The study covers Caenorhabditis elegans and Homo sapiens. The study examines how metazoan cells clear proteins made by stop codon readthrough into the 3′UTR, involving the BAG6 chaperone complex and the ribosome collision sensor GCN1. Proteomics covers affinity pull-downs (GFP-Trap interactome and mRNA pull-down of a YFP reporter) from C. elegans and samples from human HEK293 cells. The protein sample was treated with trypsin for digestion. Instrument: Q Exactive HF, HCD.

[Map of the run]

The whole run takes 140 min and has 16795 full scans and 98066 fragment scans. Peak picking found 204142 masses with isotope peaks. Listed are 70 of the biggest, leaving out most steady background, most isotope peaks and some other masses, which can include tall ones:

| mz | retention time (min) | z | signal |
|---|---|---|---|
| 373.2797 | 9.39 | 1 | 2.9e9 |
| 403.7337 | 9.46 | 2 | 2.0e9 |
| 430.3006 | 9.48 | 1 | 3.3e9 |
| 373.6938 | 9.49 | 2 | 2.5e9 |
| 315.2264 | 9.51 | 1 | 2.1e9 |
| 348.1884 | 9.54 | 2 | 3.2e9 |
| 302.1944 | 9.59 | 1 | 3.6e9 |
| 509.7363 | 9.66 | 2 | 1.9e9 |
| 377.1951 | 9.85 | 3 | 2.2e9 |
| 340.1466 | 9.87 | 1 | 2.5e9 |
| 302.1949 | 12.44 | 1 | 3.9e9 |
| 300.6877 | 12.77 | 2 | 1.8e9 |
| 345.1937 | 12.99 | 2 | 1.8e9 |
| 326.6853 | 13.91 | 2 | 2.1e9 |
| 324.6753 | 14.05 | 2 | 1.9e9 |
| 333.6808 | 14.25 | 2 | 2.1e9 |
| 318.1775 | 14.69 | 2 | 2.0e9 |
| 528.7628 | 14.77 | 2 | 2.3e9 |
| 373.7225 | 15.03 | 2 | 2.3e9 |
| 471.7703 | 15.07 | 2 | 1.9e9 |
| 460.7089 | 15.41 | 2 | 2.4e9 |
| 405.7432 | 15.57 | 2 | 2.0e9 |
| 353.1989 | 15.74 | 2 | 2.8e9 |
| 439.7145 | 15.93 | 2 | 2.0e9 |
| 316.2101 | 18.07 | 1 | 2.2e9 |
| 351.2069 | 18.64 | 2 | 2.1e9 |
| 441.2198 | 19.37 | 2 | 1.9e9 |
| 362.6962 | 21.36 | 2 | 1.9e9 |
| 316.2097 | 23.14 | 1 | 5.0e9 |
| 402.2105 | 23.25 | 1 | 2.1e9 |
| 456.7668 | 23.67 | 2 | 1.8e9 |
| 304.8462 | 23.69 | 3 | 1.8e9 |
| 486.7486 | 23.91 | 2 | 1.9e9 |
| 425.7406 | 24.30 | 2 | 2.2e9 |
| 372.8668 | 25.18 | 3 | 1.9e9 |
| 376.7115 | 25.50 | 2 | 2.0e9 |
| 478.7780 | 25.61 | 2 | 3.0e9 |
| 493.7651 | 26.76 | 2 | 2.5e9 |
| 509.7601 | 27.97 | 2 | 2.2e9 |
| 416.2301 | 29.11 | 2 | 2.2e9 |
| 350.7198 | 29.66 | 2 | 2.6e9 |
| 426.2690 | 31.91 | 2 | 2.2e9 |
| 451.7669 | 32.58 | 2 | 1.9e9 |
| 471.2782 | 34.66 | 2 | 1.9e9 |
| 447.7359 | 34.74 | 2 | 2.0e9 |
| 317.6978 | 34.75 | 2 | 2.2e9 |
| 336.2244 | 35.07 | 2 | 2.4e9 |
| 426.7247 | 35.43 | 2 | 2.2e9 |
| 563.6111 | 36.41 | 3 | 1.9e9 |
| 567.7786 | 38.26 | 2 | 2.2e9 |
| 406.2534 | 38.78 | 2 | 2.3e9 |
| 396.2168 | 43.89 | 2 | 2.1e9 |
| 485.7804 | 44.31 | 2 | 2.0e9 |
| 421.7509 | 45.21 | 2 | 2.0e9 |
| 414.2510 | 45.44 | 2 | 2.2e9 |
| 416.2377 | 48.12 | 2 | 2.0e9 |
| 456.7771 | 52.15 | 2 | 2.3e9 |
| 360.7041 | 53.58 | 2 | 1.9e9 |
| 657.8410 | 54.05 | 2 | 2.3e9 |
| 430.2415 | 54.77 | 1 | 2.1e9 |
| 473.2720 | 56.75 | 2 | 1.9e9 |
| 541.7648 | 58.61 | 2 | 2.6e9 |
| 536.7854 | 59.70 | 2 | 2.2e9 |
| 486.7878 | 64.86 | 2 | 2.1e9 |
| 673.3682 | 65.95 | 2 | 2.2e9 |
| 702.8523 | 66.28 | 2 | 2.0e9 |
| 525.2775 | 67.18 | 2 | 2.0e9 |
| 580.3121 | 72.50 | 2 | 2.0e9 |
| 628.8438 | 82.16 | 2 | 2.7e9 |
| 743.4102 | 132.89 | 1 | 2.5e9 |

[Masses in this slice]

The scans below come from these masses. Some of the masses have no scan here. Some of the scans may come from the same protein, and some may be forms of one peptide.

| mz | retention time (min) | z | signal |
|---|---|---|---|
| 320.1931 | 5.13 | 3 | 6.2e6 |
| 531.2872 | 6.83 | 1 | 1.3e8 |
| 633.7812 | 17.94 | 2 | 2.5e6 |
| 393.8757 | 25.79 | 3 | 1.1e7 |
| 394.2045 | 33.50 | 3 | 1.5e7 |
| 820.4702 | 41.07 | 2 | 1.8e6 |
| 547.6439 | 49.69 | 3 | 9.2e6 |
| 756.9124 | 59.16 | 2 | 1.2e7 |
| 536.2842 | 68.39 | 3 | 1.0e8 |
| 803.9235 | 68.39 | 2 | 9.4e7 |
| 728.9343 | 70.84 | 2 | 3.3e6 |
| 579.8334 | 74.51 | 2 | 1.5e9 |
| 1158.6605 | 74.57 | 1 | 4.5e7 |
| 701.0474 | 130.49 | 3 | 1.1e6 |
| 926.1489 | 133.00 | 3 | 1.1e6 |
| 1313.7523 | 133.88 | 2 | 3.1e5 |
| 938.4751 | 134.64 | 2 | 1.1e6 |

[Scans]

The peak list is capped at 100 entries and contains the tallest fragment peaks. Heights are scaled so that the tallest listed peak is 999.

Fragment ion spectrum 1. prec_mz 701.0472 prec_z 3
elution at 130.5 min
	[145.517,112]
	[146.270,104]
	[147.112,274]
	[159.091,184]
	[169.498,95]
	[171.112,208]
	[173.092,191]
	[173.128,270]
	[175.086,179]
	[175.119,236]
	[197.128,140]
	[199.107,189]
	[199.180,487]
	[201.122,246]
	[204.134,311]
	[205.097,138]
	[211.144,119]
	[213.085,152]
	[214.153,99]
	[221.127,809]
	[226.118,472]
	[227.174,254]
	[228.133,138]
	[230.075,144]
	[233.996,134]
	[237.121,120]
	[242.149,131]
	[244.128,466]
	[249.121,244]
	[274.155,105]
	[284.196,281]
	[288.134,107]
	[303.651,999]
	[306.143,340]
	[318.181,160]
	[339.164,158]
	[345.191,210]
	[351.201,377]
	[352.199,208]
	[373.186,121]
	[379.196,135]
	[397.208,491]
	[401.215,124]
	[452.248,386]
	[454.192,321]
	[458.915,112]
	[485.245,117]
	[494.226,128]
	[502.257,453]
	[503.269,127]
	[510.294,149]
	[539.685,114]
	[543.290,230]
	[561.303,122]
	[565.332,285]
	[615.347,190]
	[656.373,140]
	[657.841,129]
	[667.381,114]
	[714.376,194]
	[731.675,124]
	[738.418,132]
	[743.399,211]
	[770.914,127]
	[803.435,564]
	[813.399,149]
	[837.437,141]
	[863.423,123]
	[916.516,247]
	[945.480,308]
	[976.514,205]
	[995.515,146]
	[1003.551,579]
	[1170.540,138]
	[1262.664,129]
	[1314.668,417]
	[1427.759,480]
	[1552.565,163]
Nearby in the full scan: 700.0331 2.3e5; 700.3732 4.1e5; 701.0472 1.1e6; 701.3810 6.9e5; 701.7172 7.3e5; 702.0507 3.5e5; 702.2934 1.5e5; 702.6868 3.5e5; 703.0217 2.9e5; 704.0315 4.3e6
Potential peptides:
1. AATFGLILD[-18.0106]DVSLTHLTFGK [tentative]
2. AATFGLILDD[-18.0106]VSLTHLTFGK [tentative]
Matched peaks (first sequence): y1 at 147.112, y2 at 204.134, y3 at 351.201, y4 at 452.248, y5 at 565.332, y7 at 803.435, y8 at 916.516, y9 at 1003.551, y12 at 1314.668, y12++ at 657.841, y13 at 1427.759, y13++ at 714.376, y14++ at 770.914, b3 at 244.128, b6 at 561.303, b3-H2O at 226.118, b4-H2O at 373.186, b6-H2O at 543.290, b7-H2O at 656.373, int GLI at 284.196, int TFG-H2O at 288.134, int TFG at 306.143, int FGL at 318.181, int LTH at 352.199

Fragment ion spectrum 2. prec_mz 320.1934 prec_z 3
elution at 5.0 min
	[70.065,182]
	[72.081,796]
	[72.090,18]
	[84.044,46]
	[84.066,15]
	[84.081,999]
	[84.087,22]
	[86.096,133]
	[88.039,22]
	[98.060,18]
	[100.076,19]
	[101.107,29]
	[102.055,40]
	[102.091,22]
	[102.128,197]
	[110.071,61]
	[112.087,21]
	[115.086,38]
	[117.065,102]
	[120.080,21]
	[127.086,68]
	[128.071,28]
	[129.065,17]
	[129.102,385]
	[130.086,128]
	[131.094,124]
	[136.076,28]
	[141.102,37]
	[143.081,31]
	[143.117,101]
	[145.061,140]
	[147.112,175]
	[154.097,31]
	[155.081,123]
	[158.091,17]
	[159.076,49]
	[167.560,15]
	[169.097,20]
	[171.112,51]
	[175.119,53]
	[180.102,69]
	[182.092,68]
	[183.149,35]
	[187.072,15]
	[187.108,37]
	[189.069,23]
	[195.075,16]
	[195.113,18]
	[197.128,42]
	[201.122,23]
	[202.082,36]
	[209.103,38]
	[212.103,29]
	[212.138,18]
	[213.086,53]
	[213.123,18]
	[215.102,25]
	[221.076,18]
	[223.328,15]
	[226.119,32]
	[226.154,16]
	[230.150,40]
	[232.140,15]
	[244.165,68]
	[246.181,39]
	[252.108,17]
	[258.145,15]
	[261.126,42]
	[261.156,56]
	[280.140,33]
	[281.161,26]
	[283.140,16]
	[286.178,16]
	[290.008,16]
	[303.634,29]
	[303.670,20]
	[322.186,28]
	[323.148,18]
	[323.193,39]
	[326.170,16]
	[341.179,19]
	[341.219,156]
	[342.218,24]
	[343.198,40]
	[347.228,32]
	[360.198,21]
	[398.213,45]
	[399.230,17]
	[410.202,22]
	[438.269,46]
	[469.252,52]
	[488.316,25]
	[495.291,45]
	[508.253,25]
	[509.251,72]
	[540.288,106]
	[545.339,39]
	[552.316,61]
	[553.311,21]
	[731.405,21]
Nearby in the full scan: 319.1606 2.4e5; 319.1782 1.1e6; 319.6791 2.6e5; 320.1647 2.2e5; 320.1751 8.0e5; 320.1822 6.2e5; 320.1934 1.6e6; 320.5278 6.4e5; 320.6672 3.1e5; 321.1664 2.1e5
Potential peptides:
1. KVDAGGK[+57.0215]VK [leaning]
Matched peaks: y1 at 147.112, y2 at 246.181, y4 at 488.316, y5 at 545.339, y7 at 731.405, b3 at 343.198, y1-H2O at 129.102, y1-NH3 at 130.086, b3-NH3 at 326.170, a1 at 101.107, imm(V) at 72.081, imm(K-NH3) at 84.081, imm(D) at 88.039

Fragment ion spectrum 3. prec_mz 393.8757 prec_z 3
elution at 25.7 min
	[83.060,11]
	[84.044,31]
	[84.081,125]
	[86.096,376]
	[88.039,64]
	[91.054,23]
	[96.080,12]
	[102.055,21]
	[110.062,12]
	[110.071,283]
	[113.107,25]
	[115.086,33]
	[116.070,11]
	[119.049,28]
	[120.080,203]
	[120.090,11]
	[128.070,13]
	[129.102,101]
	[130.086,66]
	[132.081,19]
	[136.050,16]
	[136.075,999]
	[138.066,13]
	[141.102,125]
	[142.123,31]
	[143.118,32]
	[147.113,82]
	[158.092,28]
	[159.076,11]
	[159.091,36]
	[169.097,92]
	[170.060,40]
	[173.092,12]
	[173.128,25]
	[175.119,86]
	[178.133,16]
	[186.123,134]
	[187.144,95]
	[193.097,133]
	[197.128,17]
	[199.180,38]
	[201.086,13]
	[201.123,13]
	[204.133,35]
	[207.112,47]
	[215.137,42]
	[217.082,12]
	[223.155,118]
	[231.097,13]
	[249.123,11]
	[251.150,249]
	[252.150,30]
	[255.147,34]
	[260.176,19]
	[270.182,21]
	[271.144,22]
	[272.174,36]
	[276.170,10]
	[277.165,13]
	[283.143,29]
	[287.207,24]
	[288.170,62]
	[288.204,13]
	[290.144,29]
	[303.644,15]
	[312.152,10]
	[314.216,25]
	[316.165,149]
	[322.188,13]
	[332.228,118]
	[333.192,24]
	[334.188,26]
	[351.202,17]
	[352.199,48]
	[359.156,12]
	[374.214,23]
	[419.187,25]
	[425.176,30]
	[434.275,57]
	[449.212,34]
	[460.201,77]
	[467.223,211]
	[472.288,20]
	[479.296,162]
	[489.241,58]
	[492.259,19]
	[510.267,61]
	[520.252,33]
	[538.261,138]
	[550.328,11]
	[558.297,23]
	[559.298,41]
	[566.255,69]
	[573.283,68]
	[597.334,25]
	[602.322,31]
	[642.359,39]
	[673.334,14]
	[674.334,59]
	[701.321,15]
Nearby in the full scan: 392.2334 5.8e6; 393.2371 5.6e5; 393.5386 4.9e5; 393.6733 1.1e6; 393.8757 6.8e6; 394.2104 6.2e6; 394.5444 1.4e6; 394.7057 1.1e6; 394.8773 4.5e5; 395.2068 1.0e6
Potential peptides:
1. HLTDAYFK[+57.0215]K [leaning]
Matched peaks: y1 at 147.113, y2 at 332.228, y3 at 479.296, y4 at 642.359, b2 at 251.150, b3 at 352.199, b4 at 467.223, b5 at 538.261, b6 at 701.321, y1-H2O at 129.102, y1-NH3 at 130.086, y2-H2O at 314.216, b3-H2O at 334.188, b4-H2O at 449.212, b5-H2O at 520.252, a2 at 223.155, a5 at 510.267, int LT-CO at 187.144, int LT-H2O at 197.128, int LT at 215.137, int TD at 217.082, int FK[+57.0215] at 333.192, imm(K-NH3) at 84.081, imm(L/I) at 86.096, imm(D) at 88.039, imm(H) at 110.071, imm(F) at 120.080, imm(Y) at 136.075

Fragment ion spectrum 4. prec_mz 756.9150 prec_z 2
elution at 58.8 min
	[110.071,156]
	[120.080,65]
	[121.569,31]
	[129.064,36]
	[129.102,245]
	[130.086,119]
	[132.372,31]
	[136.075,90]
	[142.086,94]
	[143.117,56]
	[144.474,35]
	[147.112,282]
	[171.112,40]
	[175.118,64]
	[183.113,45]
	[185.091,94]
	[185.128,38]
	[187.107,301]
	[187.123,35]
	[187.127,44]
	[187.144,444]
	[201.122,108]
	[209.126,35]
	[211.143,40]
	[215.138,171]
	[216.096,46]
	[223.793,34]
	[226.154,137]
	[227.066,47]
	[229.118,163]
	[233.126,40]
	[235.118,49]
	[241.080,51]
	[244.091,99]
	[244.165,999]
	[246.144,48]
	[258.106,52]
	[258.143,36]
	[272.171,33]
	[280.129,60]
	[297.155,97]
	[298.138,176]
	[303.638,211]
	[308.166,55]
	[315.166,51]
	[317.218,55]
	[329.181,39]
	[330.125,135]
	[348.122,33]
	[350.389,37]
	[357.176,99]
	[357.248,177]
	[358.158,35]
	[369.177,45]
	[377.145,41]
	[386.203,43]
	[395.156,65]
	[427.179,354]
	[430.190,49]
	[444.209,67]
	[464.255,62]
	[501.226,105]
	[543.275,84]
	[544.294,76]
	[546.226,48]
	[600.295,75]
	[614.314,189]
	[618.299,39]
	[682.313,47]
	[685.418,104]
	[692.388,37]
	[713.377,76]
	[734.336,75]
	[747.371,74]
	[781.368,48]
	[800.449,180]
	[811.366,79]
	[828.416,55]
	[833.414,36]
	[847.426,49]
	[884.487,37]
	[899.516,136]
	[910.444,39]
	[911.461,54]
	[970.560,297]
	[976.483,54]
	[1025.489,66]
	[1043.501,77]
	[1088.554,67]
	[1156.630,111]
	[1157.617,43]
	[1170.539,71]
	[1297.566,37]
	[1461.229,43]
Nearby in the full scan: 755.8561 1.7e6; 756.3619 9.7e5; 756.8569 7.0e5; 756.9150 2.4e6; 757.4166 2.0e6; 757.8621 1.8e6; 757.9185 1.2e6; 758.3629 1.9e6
Potential peptides:
1. IDQK[+58.0055]AVDSQILPK [leaning]
Matched peaks: y1 at 147.112, y2 at 244.165, y3 at 357.248, y6 at 685.418, y7 at 800.449, y8 at 899.516, y9 at 970.560, b2 at 229.118, b3 at 357.176, b4 at 543.275, b5 at 614.314, b6 at 713.377, b7 at 828.416, b9 at 1043.501, y1-H2O at 129.102, y1-NH3 at 130.086, y2-H2O at 226.154, b9-H2O at 1025.489, a2 at 201.122, a3 at 329.181, int QK[+58.0055]A at 386.203, int DQK[+58.0055] at 430.190, int DSQI at 444.209, int DQK[+58.0055]A at 501.226

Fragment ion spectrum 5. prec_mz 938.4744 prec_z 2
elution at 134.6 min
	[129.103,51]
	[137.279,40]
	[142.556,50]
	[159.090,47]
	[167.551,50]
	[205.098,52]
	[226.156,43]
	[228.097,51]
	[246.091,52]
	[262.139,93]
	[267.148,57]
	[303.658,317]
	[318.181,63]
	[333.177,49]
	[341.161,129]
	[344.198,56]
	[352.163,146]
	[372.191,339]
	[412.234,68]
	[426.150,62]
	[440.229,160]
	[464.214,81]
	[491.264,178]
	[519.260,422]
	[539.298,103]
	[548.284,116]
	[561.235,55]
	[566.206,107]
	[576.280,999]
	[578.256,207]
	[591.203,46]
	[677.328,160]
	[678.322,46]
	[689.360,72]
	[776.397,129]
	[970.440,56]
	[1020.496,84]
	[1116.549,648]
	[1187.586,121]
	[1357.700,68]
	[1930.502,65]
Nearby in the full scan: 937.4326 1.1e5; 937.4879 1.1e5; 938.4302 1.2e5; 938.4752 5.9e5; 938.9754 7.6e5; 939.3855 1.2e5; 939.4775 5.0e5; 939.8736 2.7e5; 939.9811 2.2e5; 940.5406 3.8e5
Potential peptides:
1. [-17.0265]-QIFFGLAPGWVVNMADK [confident]
Matched peaks: y2 at 262.139, y3 at 333.177, y4 at 464.214, y5 at 578.256, y6 at 677.328, y7 at 776.397, y10 at 1116.549, y11 at 1187.586, y13 at 1357.700, b3 at 372.191, b4 at 519.260, b5 at 576.280, b6 at 689.360, y1-H2O at 129.103, y5-NH3 at 561.235, a3 at 344.198, a4 at 491.264, a5 at 548.284, int FG at 205.098, int NM at 246.091, int FGL at 318.181, int PGW at 341.161, int FFG at 352.163, int PGWV at 440.229, int PGWVV at 539.298, imm(W) at 159.090

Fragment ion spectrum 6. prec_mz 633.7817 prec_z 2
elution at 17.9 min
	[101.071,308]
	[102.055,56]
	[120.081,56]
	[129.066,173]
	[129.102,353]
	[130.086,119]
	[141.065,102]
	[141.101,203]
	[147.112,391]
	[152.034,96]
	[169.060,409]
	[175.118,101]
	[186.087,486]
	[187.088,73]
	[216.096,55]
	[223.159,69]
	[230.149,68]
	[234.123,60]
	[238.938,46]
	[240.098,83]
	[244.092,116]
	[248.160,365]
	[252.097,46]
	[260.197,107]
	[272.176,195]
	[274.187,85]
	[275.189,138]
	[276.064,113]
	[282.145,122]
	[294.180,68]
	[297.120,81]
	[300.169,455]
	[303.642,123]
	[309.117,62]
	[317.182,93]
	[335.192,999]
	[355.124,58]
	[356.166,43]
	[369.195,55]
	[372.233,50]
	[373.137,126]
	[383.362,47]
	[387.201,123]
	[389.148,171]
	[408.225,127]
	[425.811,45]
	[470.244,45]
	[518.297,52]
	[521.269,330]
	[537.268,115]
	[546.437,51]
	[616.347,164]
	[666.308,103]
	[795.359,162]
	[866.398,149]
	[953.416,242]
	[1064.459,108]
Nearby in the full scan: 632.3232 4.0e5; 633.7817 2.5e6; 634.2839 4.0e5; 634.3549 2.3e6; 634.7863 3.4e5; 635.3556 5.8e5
Potential peptides:
1. GQQSAEEENFK [confident]
Matched peaks: y1 at 147.112, y2 at 294.180, y3 at 408.225, y4 at 537.268, y5 at 666.308, y6 at 795.359, y7 at 866.398, y8 at 953.416, b2 at 186.087, y1-H2O at 129.102, y1-NH3 at 130.086, y9-NH3 at 1064.459, b2-NH3 at 169.060, b3-NH3 at 297.120, int EEN-H2O at 355.124, int EEN at 373.137, imm(Q) at 101.071, imm(E) at 102.055, imm(F) at 120.081, b2 isotope at 187.088

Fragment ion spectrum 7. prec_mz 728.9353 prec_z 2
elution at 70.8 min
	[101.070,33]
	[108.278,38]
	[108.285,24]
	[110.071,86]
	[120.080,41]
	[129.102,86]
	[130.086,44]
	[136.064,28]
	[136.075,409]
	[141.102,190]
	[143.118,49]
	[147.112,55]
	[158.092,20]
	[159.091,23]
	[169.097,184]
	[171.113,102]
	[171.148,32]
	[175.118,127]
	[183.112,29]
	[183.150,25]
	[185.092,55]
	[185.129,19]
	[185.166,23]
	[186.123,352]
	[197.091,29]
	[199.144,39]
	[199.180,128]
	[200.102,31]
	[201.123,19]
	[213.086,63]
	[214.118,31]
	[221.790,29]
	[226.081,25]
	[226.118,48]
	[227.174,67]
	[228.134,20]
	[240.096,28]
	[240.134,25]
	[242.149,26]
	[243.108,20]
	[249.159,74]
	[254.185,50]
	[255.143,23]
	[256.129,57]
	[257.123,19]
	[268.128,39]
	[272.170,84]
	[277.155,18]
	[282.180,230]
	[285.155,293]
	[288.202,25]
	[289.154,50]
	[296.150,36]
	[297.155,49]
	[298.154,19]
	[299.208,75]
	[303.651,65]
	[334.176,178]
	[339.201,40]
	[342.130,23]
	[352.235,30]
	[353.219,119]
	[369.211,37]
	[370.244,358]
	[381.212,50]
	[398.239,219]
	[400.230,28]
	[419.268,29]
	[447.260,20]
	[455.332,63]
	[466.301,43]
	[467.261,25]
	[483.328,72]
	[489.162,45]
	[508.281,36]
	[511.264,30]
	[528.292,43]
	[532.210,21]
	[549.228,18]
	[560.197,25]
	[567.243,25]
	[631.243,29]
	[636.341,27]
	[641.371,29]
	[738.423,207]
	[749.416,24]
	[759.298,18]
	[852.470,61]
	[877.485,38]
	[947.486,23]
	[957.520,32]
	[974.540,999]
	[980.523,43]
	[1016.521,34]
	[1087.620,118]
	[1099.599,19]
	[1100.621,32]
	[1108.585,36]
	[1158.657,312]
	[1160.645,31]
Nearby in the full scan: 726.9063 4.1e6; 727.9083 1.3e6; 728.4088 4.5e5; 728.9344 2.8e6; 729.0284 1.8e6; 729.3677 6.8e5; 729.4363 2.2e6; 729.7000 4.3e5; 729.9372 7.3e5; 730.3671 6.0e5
Potential peptides:
1. IK[+57.0215]AIPQLQGYLR [leaning]
2. [+57.0215]-IKAIPQLQGYLR [doubtful]
Matched peaks (first sequence): y1 at 175.118, y2 at 288.202, y4 at 508.281, y5 at 636.341, y7 at 877.485, y8 at 974.540, y9 at 1087.620, y10 at 1158.657, b2 at 299.208, b3 at 370.244, b4 at 483.328, y1-NH3 at 158.092, y8-NH3 at 957.520, b2-NH3 at 282.180, b3-H2O at 352.235, b3-NH3 at 353.219, b4-NH3 at 466.301, a4 at 455.332, int AI at 185.129, int PQ at 226.118, int QL at 242.149, int YL-CO at 249.159, int YL at 277.155, int GYL at 334.176, int IPQ at 339.201, int PQLQ at 467.261, imm(Q) at 101.070, imm(Y) at 136.075

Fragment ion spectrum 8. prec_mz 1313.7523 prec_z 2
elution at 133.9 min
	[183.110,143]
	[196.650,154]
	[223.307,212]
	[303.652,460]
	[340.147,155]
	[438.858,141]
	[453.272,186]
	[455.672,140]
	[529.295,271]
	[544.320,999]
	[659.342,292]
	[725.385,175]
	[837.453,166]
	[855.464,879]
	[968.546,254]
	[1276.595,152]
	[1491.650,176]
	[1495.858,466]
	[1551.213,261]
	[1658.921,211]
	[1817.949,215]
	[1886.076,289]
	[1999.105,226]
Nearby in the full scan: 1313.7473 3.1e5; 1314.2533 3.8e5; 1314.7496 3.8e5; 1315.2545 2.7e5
Potential peptides:
1. SGLTGLVIGGLYPVFLAIPVN[+0.9840]GGLAAR [fairly confident]
Matched peaks: y6 at 544.320, y7 at 659.342, y9 at 855.464, y10 at 968.546, y15 at 1495.858, y19 at 1886.076, y20 at 1999.105, b6 at 529.295, b17 at 1658.921

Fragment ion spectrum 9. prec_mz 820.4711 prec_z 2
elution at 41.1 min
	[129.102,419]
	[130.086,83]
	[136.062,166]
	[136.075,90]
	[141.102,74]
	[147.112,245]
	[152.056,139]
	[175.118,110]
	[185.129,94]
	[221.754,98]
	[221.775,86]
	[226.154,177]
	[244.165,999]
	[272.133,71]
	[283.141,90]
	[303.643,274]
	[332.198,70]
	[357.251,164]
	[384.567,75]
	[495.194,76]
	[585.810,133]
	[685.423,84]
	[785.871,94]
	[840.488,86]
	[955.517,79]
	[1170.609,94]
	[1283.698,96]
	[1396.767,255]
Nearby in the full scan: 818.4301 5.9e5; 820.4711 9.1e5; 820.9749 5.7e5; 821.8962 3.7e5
Potential peptides:
1. KIDQK[+57.0215]AVDSQILPK [doubtful]
Matched peaks: y1 at 147.112, y2 at 244.165, y3 at 357.251, y6 at 685.423, b7 at 840.488, b8 at 955.517, b10 at 1170.609, b10++ at 585.810, b11 at 1283.698, b12 at 1396.767, y1-H2O at 129.102, y1-NH3 at 130.086, y2-H2O at 226.154

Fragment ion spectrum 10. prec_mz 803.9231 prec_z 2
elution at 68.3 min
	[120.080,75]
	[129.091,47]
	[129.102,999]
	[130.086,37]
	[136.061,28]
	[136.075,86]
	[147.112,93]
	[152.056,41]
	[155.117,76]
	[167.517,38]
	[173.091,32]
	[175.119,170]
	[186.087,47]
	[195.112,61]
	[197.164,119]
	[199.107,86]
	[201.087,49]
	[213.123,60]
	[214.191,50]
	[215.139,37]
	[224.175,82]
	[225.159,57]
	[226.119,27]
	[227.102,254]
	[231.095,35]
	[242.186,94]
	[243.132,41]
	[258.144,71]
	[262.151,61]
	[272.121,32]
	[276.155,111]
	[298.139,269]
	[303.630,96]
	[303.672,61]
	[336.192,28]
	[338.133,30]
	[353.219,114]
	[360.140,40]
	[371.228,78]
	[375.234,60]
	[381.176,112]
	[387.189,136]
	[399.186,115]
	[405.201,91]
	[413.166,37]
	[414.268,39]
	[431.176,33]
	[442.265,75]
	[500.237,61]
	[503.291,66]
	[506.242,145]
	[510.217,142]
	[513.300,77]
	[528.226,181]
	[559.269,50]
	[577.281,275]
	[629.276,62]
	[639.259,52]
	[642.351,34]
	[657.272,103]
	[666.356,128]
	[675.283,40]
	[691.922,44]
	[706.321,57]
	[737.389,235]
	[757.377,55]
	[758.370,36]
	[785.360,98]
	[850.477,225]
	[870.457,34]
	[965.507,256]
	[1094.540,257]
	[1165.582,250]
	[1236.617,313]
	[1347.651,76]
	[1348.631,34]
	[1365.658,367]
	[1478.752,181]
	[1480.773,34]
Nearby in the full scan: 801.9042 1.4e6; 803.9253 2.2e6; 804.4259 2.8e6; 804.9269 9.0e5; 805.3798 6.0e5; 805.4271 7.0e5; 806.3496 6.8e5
Potential peptides:
1. KLEAAEDIAYQLSR [confident]
Matched peaks: y1 at 175.119, y2 at 262.151, y3 at 375.234, y4 at 503.291, y5 at 666.356, y6 at 737.389, y7 at 850.477, y8 at 965.507, y9 at 1094.540, y10 at 1165.582, y11 at 1236.617, y12 at 1365.658, y13 at 1478.752, b2 at 242.186, b3 at 371.228, b4 at 442.265, b5 at 513.300, b6 at 642.351, b7 at 757.377, b8 at 870.457, y12-H2O at 1347.651, y12-NH3 at 1348.631, b2-H2O at 224.175, b2-NH3 at 225.159, b3-H2O at 353.219, a2 at 214.191, a4 at 414.268, int EA-CO at 173.091, int EA at 201.087, int LE-CO at 215.139, int LE at 243.132, int EAA at 272.121, imm(Y) at 136.075

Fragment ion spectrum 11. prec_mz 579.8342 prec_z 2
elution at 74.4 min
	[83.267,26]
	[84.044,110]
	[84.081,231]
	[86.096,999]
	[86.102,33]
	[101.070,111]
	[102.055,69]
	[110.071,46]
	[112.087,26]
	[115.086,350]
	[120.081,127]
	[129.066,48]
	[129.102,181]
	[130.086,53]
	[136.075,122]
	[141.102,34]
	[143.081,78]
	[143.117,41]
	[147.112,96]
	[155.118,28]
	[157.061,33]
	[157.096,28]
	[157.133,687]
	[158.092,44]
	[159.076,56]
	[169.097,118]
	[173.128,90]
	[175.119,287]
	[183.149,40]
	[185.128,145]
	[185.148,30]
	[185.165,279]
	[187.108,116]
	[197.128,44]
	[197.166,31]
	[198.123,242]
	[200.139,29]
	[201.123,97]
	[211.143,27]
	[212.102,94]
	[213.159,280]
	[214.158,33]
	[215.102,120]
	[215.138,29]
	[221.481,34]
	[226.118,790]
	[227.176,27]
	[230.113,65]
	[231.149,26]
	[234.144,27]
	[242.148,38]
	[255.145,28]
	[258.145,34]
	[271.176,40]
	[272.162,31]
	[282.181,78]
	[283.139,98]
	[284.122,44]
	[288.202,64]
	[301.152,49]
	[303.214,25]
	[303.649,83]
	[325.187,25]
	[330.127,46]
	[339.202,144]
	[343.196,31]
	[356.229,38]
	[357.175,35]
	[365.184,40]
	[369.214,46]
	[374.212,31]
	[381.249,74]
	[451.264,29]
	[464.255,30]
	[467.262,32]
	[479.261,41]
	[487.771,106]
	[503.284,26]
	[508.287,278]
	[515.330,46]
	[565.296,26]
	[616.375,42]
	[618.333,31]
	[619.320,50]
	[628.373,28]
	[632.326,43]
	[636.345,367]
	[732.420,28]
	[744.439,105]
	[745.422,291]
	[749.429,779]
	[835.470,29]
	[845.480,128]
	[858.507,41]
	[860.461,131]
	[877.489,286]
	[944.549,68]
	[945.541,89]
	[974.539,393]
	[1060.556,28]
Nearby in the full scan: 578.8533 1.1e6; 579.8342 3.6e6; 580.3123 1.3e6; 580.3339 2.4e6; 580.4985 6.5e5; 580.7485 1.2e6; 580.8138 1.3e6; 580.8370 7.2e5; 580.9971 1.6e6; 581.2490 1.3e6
Potential peptides:
1. AIPQLQGYLR [confident]
Matched peaks: y1 at 175.119, y2 at 288.202, y3 at 451.264, y4 at 508.287, y5 at 636.345, y6 at 749.429, y7 at 877.489, y8 at 974.539, y8++ at 487.771, b2 at 185.128, b3 at 282.181, y1-NH3 at 158.092, y2-NH3 at 271.176, y5-NH3 at 619.320, y7-NH3 at 860.461, y8-NH3++ at 479.261, a2 at 157.133, int IP-CO at 183.149, int PQ-CO at 198.123, int IP at 211.143, int PQ at 226.118, int QL at 242.148, int IPQ at 339.202, int PQLQ at 467.262, imm(Q-NH3) at 84.044, imm(L/I) at 86.096, imm(Q) at 101.070, imm(R-NH3) at 112.087, imm(Y) at 136.075

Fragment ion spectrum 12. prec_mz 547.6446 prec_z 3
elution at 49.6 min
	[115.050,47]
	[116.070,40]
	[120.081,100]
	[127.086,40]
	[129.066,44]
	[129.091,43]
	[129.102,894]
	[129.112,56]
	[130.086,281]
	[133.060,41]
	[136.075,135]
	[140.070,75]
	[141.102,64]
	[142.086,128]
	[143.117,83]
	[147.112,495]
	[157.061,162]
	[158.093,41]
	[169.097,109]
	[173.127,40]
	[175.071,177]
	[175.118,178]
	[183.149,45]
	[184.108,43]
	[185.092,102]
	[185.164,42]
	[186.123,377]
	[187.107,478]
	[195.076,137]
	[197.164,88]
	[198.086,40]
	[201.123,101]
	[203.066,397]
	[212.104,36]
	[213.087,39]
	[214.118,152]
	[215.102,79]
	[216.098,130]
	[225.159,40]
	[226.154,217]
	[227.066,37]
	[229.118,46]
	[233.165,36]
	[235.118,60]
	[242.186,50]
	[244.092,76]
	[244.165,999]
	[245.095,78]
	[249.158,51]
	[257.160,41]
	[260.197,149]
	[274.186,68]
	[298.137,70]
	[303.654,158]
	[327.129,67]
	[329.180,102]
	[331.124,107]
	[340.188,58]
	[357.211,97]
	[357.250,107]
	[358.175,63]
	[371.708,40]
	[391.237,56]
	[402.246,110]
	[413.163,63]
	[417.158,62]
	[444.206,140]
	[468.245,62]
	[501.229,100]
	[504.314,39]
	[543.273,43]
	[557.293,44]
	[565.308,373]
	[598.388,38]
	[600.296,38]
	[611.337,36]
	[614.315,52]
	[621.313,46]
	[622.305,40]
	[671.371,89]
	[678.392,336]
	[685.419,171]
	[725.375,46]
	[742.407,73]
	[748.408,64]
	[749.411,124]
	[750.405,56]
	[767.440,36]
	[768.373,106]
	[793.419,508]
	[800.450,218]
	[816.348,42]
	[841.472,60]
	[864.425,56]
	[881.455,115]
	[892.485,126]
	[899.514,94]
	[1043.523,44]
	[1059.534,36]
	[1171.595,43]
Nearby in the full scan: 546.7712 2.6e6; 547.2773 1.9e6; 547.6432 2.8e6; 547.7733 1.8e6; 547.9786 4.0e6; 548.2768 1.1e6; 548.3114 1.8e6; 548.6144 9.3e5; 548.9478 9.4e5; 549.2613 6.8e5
Potential peptides:
1. KIDQK[+58.0055]AVDSQILPK [leaning]
Matched peaks: y1 at 147.112, y2 at 244.165, y3 at 357.250, y5 at 598.388, y6 at 685.419, y7 at 800.450, y8 at 899.514, b2 at 242.186, b3 at 357.211, b5 at 671.371, b6 at 742.407, b6++ at 371.708, b7 at 841.472, b9 at 1043.523, b10 at 1171.595, y1-H2O at 129.102, y1-NH3 at 130.086, y2-H2O at 226.154, y13-NH3++ at 748.408, b2-NH3 at 225.159, b3-NH3 at 340.188, b4-NH3 at 468.245, b6-NH3 at 725.375, int SQI at 329.180, int DSQ at 331.124, int DSQI at 444.206, int DQK[+58.0055]A at 501.229, int IDQK[+58.0055] at 543.273

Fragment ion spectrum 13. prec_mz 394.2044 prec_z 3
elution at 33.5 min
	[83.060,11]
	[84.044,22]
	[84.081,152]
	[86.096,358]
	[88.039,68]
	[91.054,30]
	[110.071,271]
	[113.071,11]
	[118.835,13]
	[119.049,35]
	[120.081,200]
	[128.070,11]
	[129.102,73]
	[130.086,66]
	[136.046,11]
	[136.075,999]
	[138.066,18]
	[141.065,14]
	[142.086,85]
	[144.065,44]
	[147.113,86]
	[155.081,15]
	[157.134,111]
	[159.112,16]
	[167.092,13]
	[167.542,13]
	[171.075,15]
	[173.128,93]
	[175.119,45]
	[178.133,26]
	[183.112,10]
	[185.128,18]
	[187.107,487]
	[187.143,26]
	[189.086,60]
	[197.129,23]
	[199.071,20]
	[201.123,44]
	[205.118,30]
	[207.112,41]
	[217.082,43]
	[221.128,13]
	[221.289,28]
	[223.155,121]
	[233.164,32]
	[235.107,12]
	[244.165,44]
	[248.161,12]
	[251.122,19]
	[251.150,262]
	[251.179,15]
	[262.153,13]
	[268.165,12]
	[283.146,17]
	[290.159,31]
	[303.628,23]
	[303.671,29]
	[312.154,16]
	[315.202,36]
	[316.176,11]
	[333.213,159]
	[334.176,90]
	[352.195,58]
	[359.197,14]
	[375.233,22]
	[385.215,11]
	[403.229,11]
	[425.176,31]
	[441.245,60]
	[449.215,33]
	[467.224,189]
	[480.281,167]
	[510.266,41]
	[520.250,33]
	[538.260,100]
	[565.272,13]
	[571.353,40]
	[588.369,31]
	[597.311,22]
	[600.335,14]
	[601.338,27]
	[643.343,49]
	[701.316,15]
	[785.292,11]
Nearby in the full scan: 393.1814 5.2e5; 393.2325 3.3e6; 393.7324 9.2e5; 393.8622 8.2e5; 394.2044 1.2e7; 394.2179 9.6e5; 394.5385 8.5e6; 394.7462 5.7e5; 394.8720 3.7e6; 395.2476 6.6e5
Potential peptides:
1. HLTDAYFK[+58.0055]K [leaning]
Matched peaks: y1 at 147.113, y2 at 333.213, y3 at 480.281, y4 at 643.343, b2 at 251.150, b3 at 352.195, b4 at 467.224, b5 at 538.260, y1-H2O at 129.102, y1-NH3 at 130.086, y2-H2O at 315.202, b4-H2O at 449.215, b5-H2O at 520.250, a2 at 223.155, a5 at 510.266, int TD-CO at 189.086, int TD-H2O at 199.071, int AY-CO at 207.112, int TD at 217.082, int AY at 235.107, int FK[+58.0055] at 334.176, imm(K-NH3) at 84.081, imm(L/I) at 86.096, imm(D) at 88.039, imm(H) at 110.071, imm(F) at 120.081, imm(Y) at 136.075

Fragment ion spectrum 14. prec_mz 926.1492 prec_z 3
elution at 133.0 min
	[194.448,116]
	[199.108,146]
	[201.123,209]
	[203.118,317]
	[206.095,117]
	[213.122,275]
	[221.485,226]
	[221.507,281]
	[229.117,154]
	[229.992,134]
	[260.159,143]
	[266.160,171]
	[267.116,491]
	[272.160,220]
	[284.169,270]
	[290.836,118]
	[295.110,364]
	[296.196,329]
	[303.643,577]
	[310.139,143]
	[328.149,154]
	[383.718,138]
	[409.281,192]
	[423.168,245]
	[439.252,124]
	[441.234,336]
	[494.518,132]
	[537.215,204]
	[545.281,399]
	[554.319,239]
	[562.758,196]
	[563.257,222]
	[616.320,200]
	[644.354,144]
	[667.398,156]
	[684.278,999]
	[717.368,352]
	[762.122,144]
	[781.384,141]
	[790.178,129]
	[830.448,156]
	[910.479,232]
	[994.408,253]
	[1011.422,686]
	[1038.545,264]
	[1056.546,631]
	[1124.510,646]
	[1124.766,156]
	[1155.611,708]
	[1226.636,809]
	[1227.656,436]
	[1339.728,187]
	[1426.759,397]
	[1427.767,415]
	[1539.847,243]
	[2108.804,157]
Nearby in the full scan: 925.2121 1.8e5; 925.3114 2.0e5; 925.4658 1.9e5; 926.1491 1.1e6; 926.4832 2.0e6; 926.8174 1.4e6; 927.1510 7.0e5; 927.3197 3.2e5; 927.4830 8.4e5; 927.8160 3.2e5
Potential peptides:
1. M[+15.9949]FQNFPTELLLSLAVEPLTANFHK [confident]
Matched peaks: y2 at 284.169, y4 at 545.281, y5 at 616.320, y6 at 717.368, y7 at 830.448, y9 at 1056.546, y10 at 1155.611, y11 at 1226.636, y12 at 1339.728, y13 at 1426.759, y14 at 1539.847, b2 at 295.110, b3 at 423.168, b4 at 537.215, b5 at 684.278, b8 at 1011.422, b9 at 1124.510, y2-H2O at 266.160, y8-NH3 at 910.479, y9-H2O at 1038.545, b8-NH3 at 994.408, a2 at 267.116, int PT at 199.108, int LS at 201.123, int VE at 229.117, int SLA at 272.160, int PTE-H2O at 310.139, int PTE at 328.149, int VEPL at 439.252, int PTEL at 441.234, int PTELL at 554.319, int PTELLL at 667.398, y13 isotope at 1427.767

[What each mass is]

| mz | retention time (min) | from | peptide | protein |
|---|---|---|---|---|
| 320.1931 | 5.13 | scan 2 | KVDAGGK[+57.0215]VK (uncertain) | RPL6, if the peptide is right |
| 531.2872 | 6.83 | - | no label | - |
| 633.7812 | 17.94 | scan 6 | GQQSAEEENFK | MORF4L2 |
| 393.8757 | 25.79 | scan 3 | HLTDAYFK[+57.0215]K (uncertain) | RPL6, if the peptide is right |
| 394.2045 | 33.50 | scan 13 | HLTDAYFK[+58.0055]K (uncertain) | RPL6, if the peptide is right |
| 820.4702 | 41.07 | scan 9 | KIDQK[+57.0215]AVDSQILPK (only a guess) | RPL6, if the peptide is right |
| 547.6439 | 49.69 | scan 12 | KIDQK[+58.0055]AVDSQILPK (uncertain) | RPL6, if the peptide is right |
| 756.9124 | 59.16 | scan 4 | IDQK[+58.0055]AVDSQILPK (uncertain) | RPL6, if the peptide is right |
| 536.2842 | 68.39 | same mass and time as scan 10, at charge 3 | KLEAAEDIAYQLSR | PHB1 |
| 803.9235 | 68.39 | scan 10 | KLEAAEDIAYQLSR | PHB1 |
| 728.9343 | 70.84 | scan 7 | IK[+57.0215]AIPQLQGYLR (site uncertain) | RPL6 |
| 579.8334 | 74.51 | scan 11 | AIPQLQGYLR | RPL6 |
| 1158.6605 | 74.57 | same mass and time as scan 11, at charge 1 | AIPQLQGYLR | RPL6 |
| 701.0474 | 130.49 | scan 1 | AATFGLILD[-18.0106]DVSLTHLTFGK (site uncertain) | PHB1 |
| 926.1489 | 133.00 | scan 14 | M[+15.9949]FQNFPTELLLSLAVEPLTANFHK | GGH |
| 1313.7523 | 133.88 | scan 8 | SGLTGLVIGGLYPVFLAIPVN[+0.9840]GGLAAR | TMEM126A |
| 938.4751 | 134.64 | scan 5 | [-17.0265]-QIFFGLAPGWVVNMADK | MRPL15 |

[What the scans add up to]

- Scans 1 and 10: 2 peptides of Prohibitin 1 (PHB1, P35232, Homo sapiens). These scans cover residues 158-177 and 240-253 of its 272 residues.
- Scans 7 and 11: 2 peptides of Large ribosomal subunit protein eL6 (RPL6, Q02878, Homo sapiens). These scans cover residues 261-272 of its 288 residues. Scans 2, 3, 4, 9, 12 and 13 may belong here too.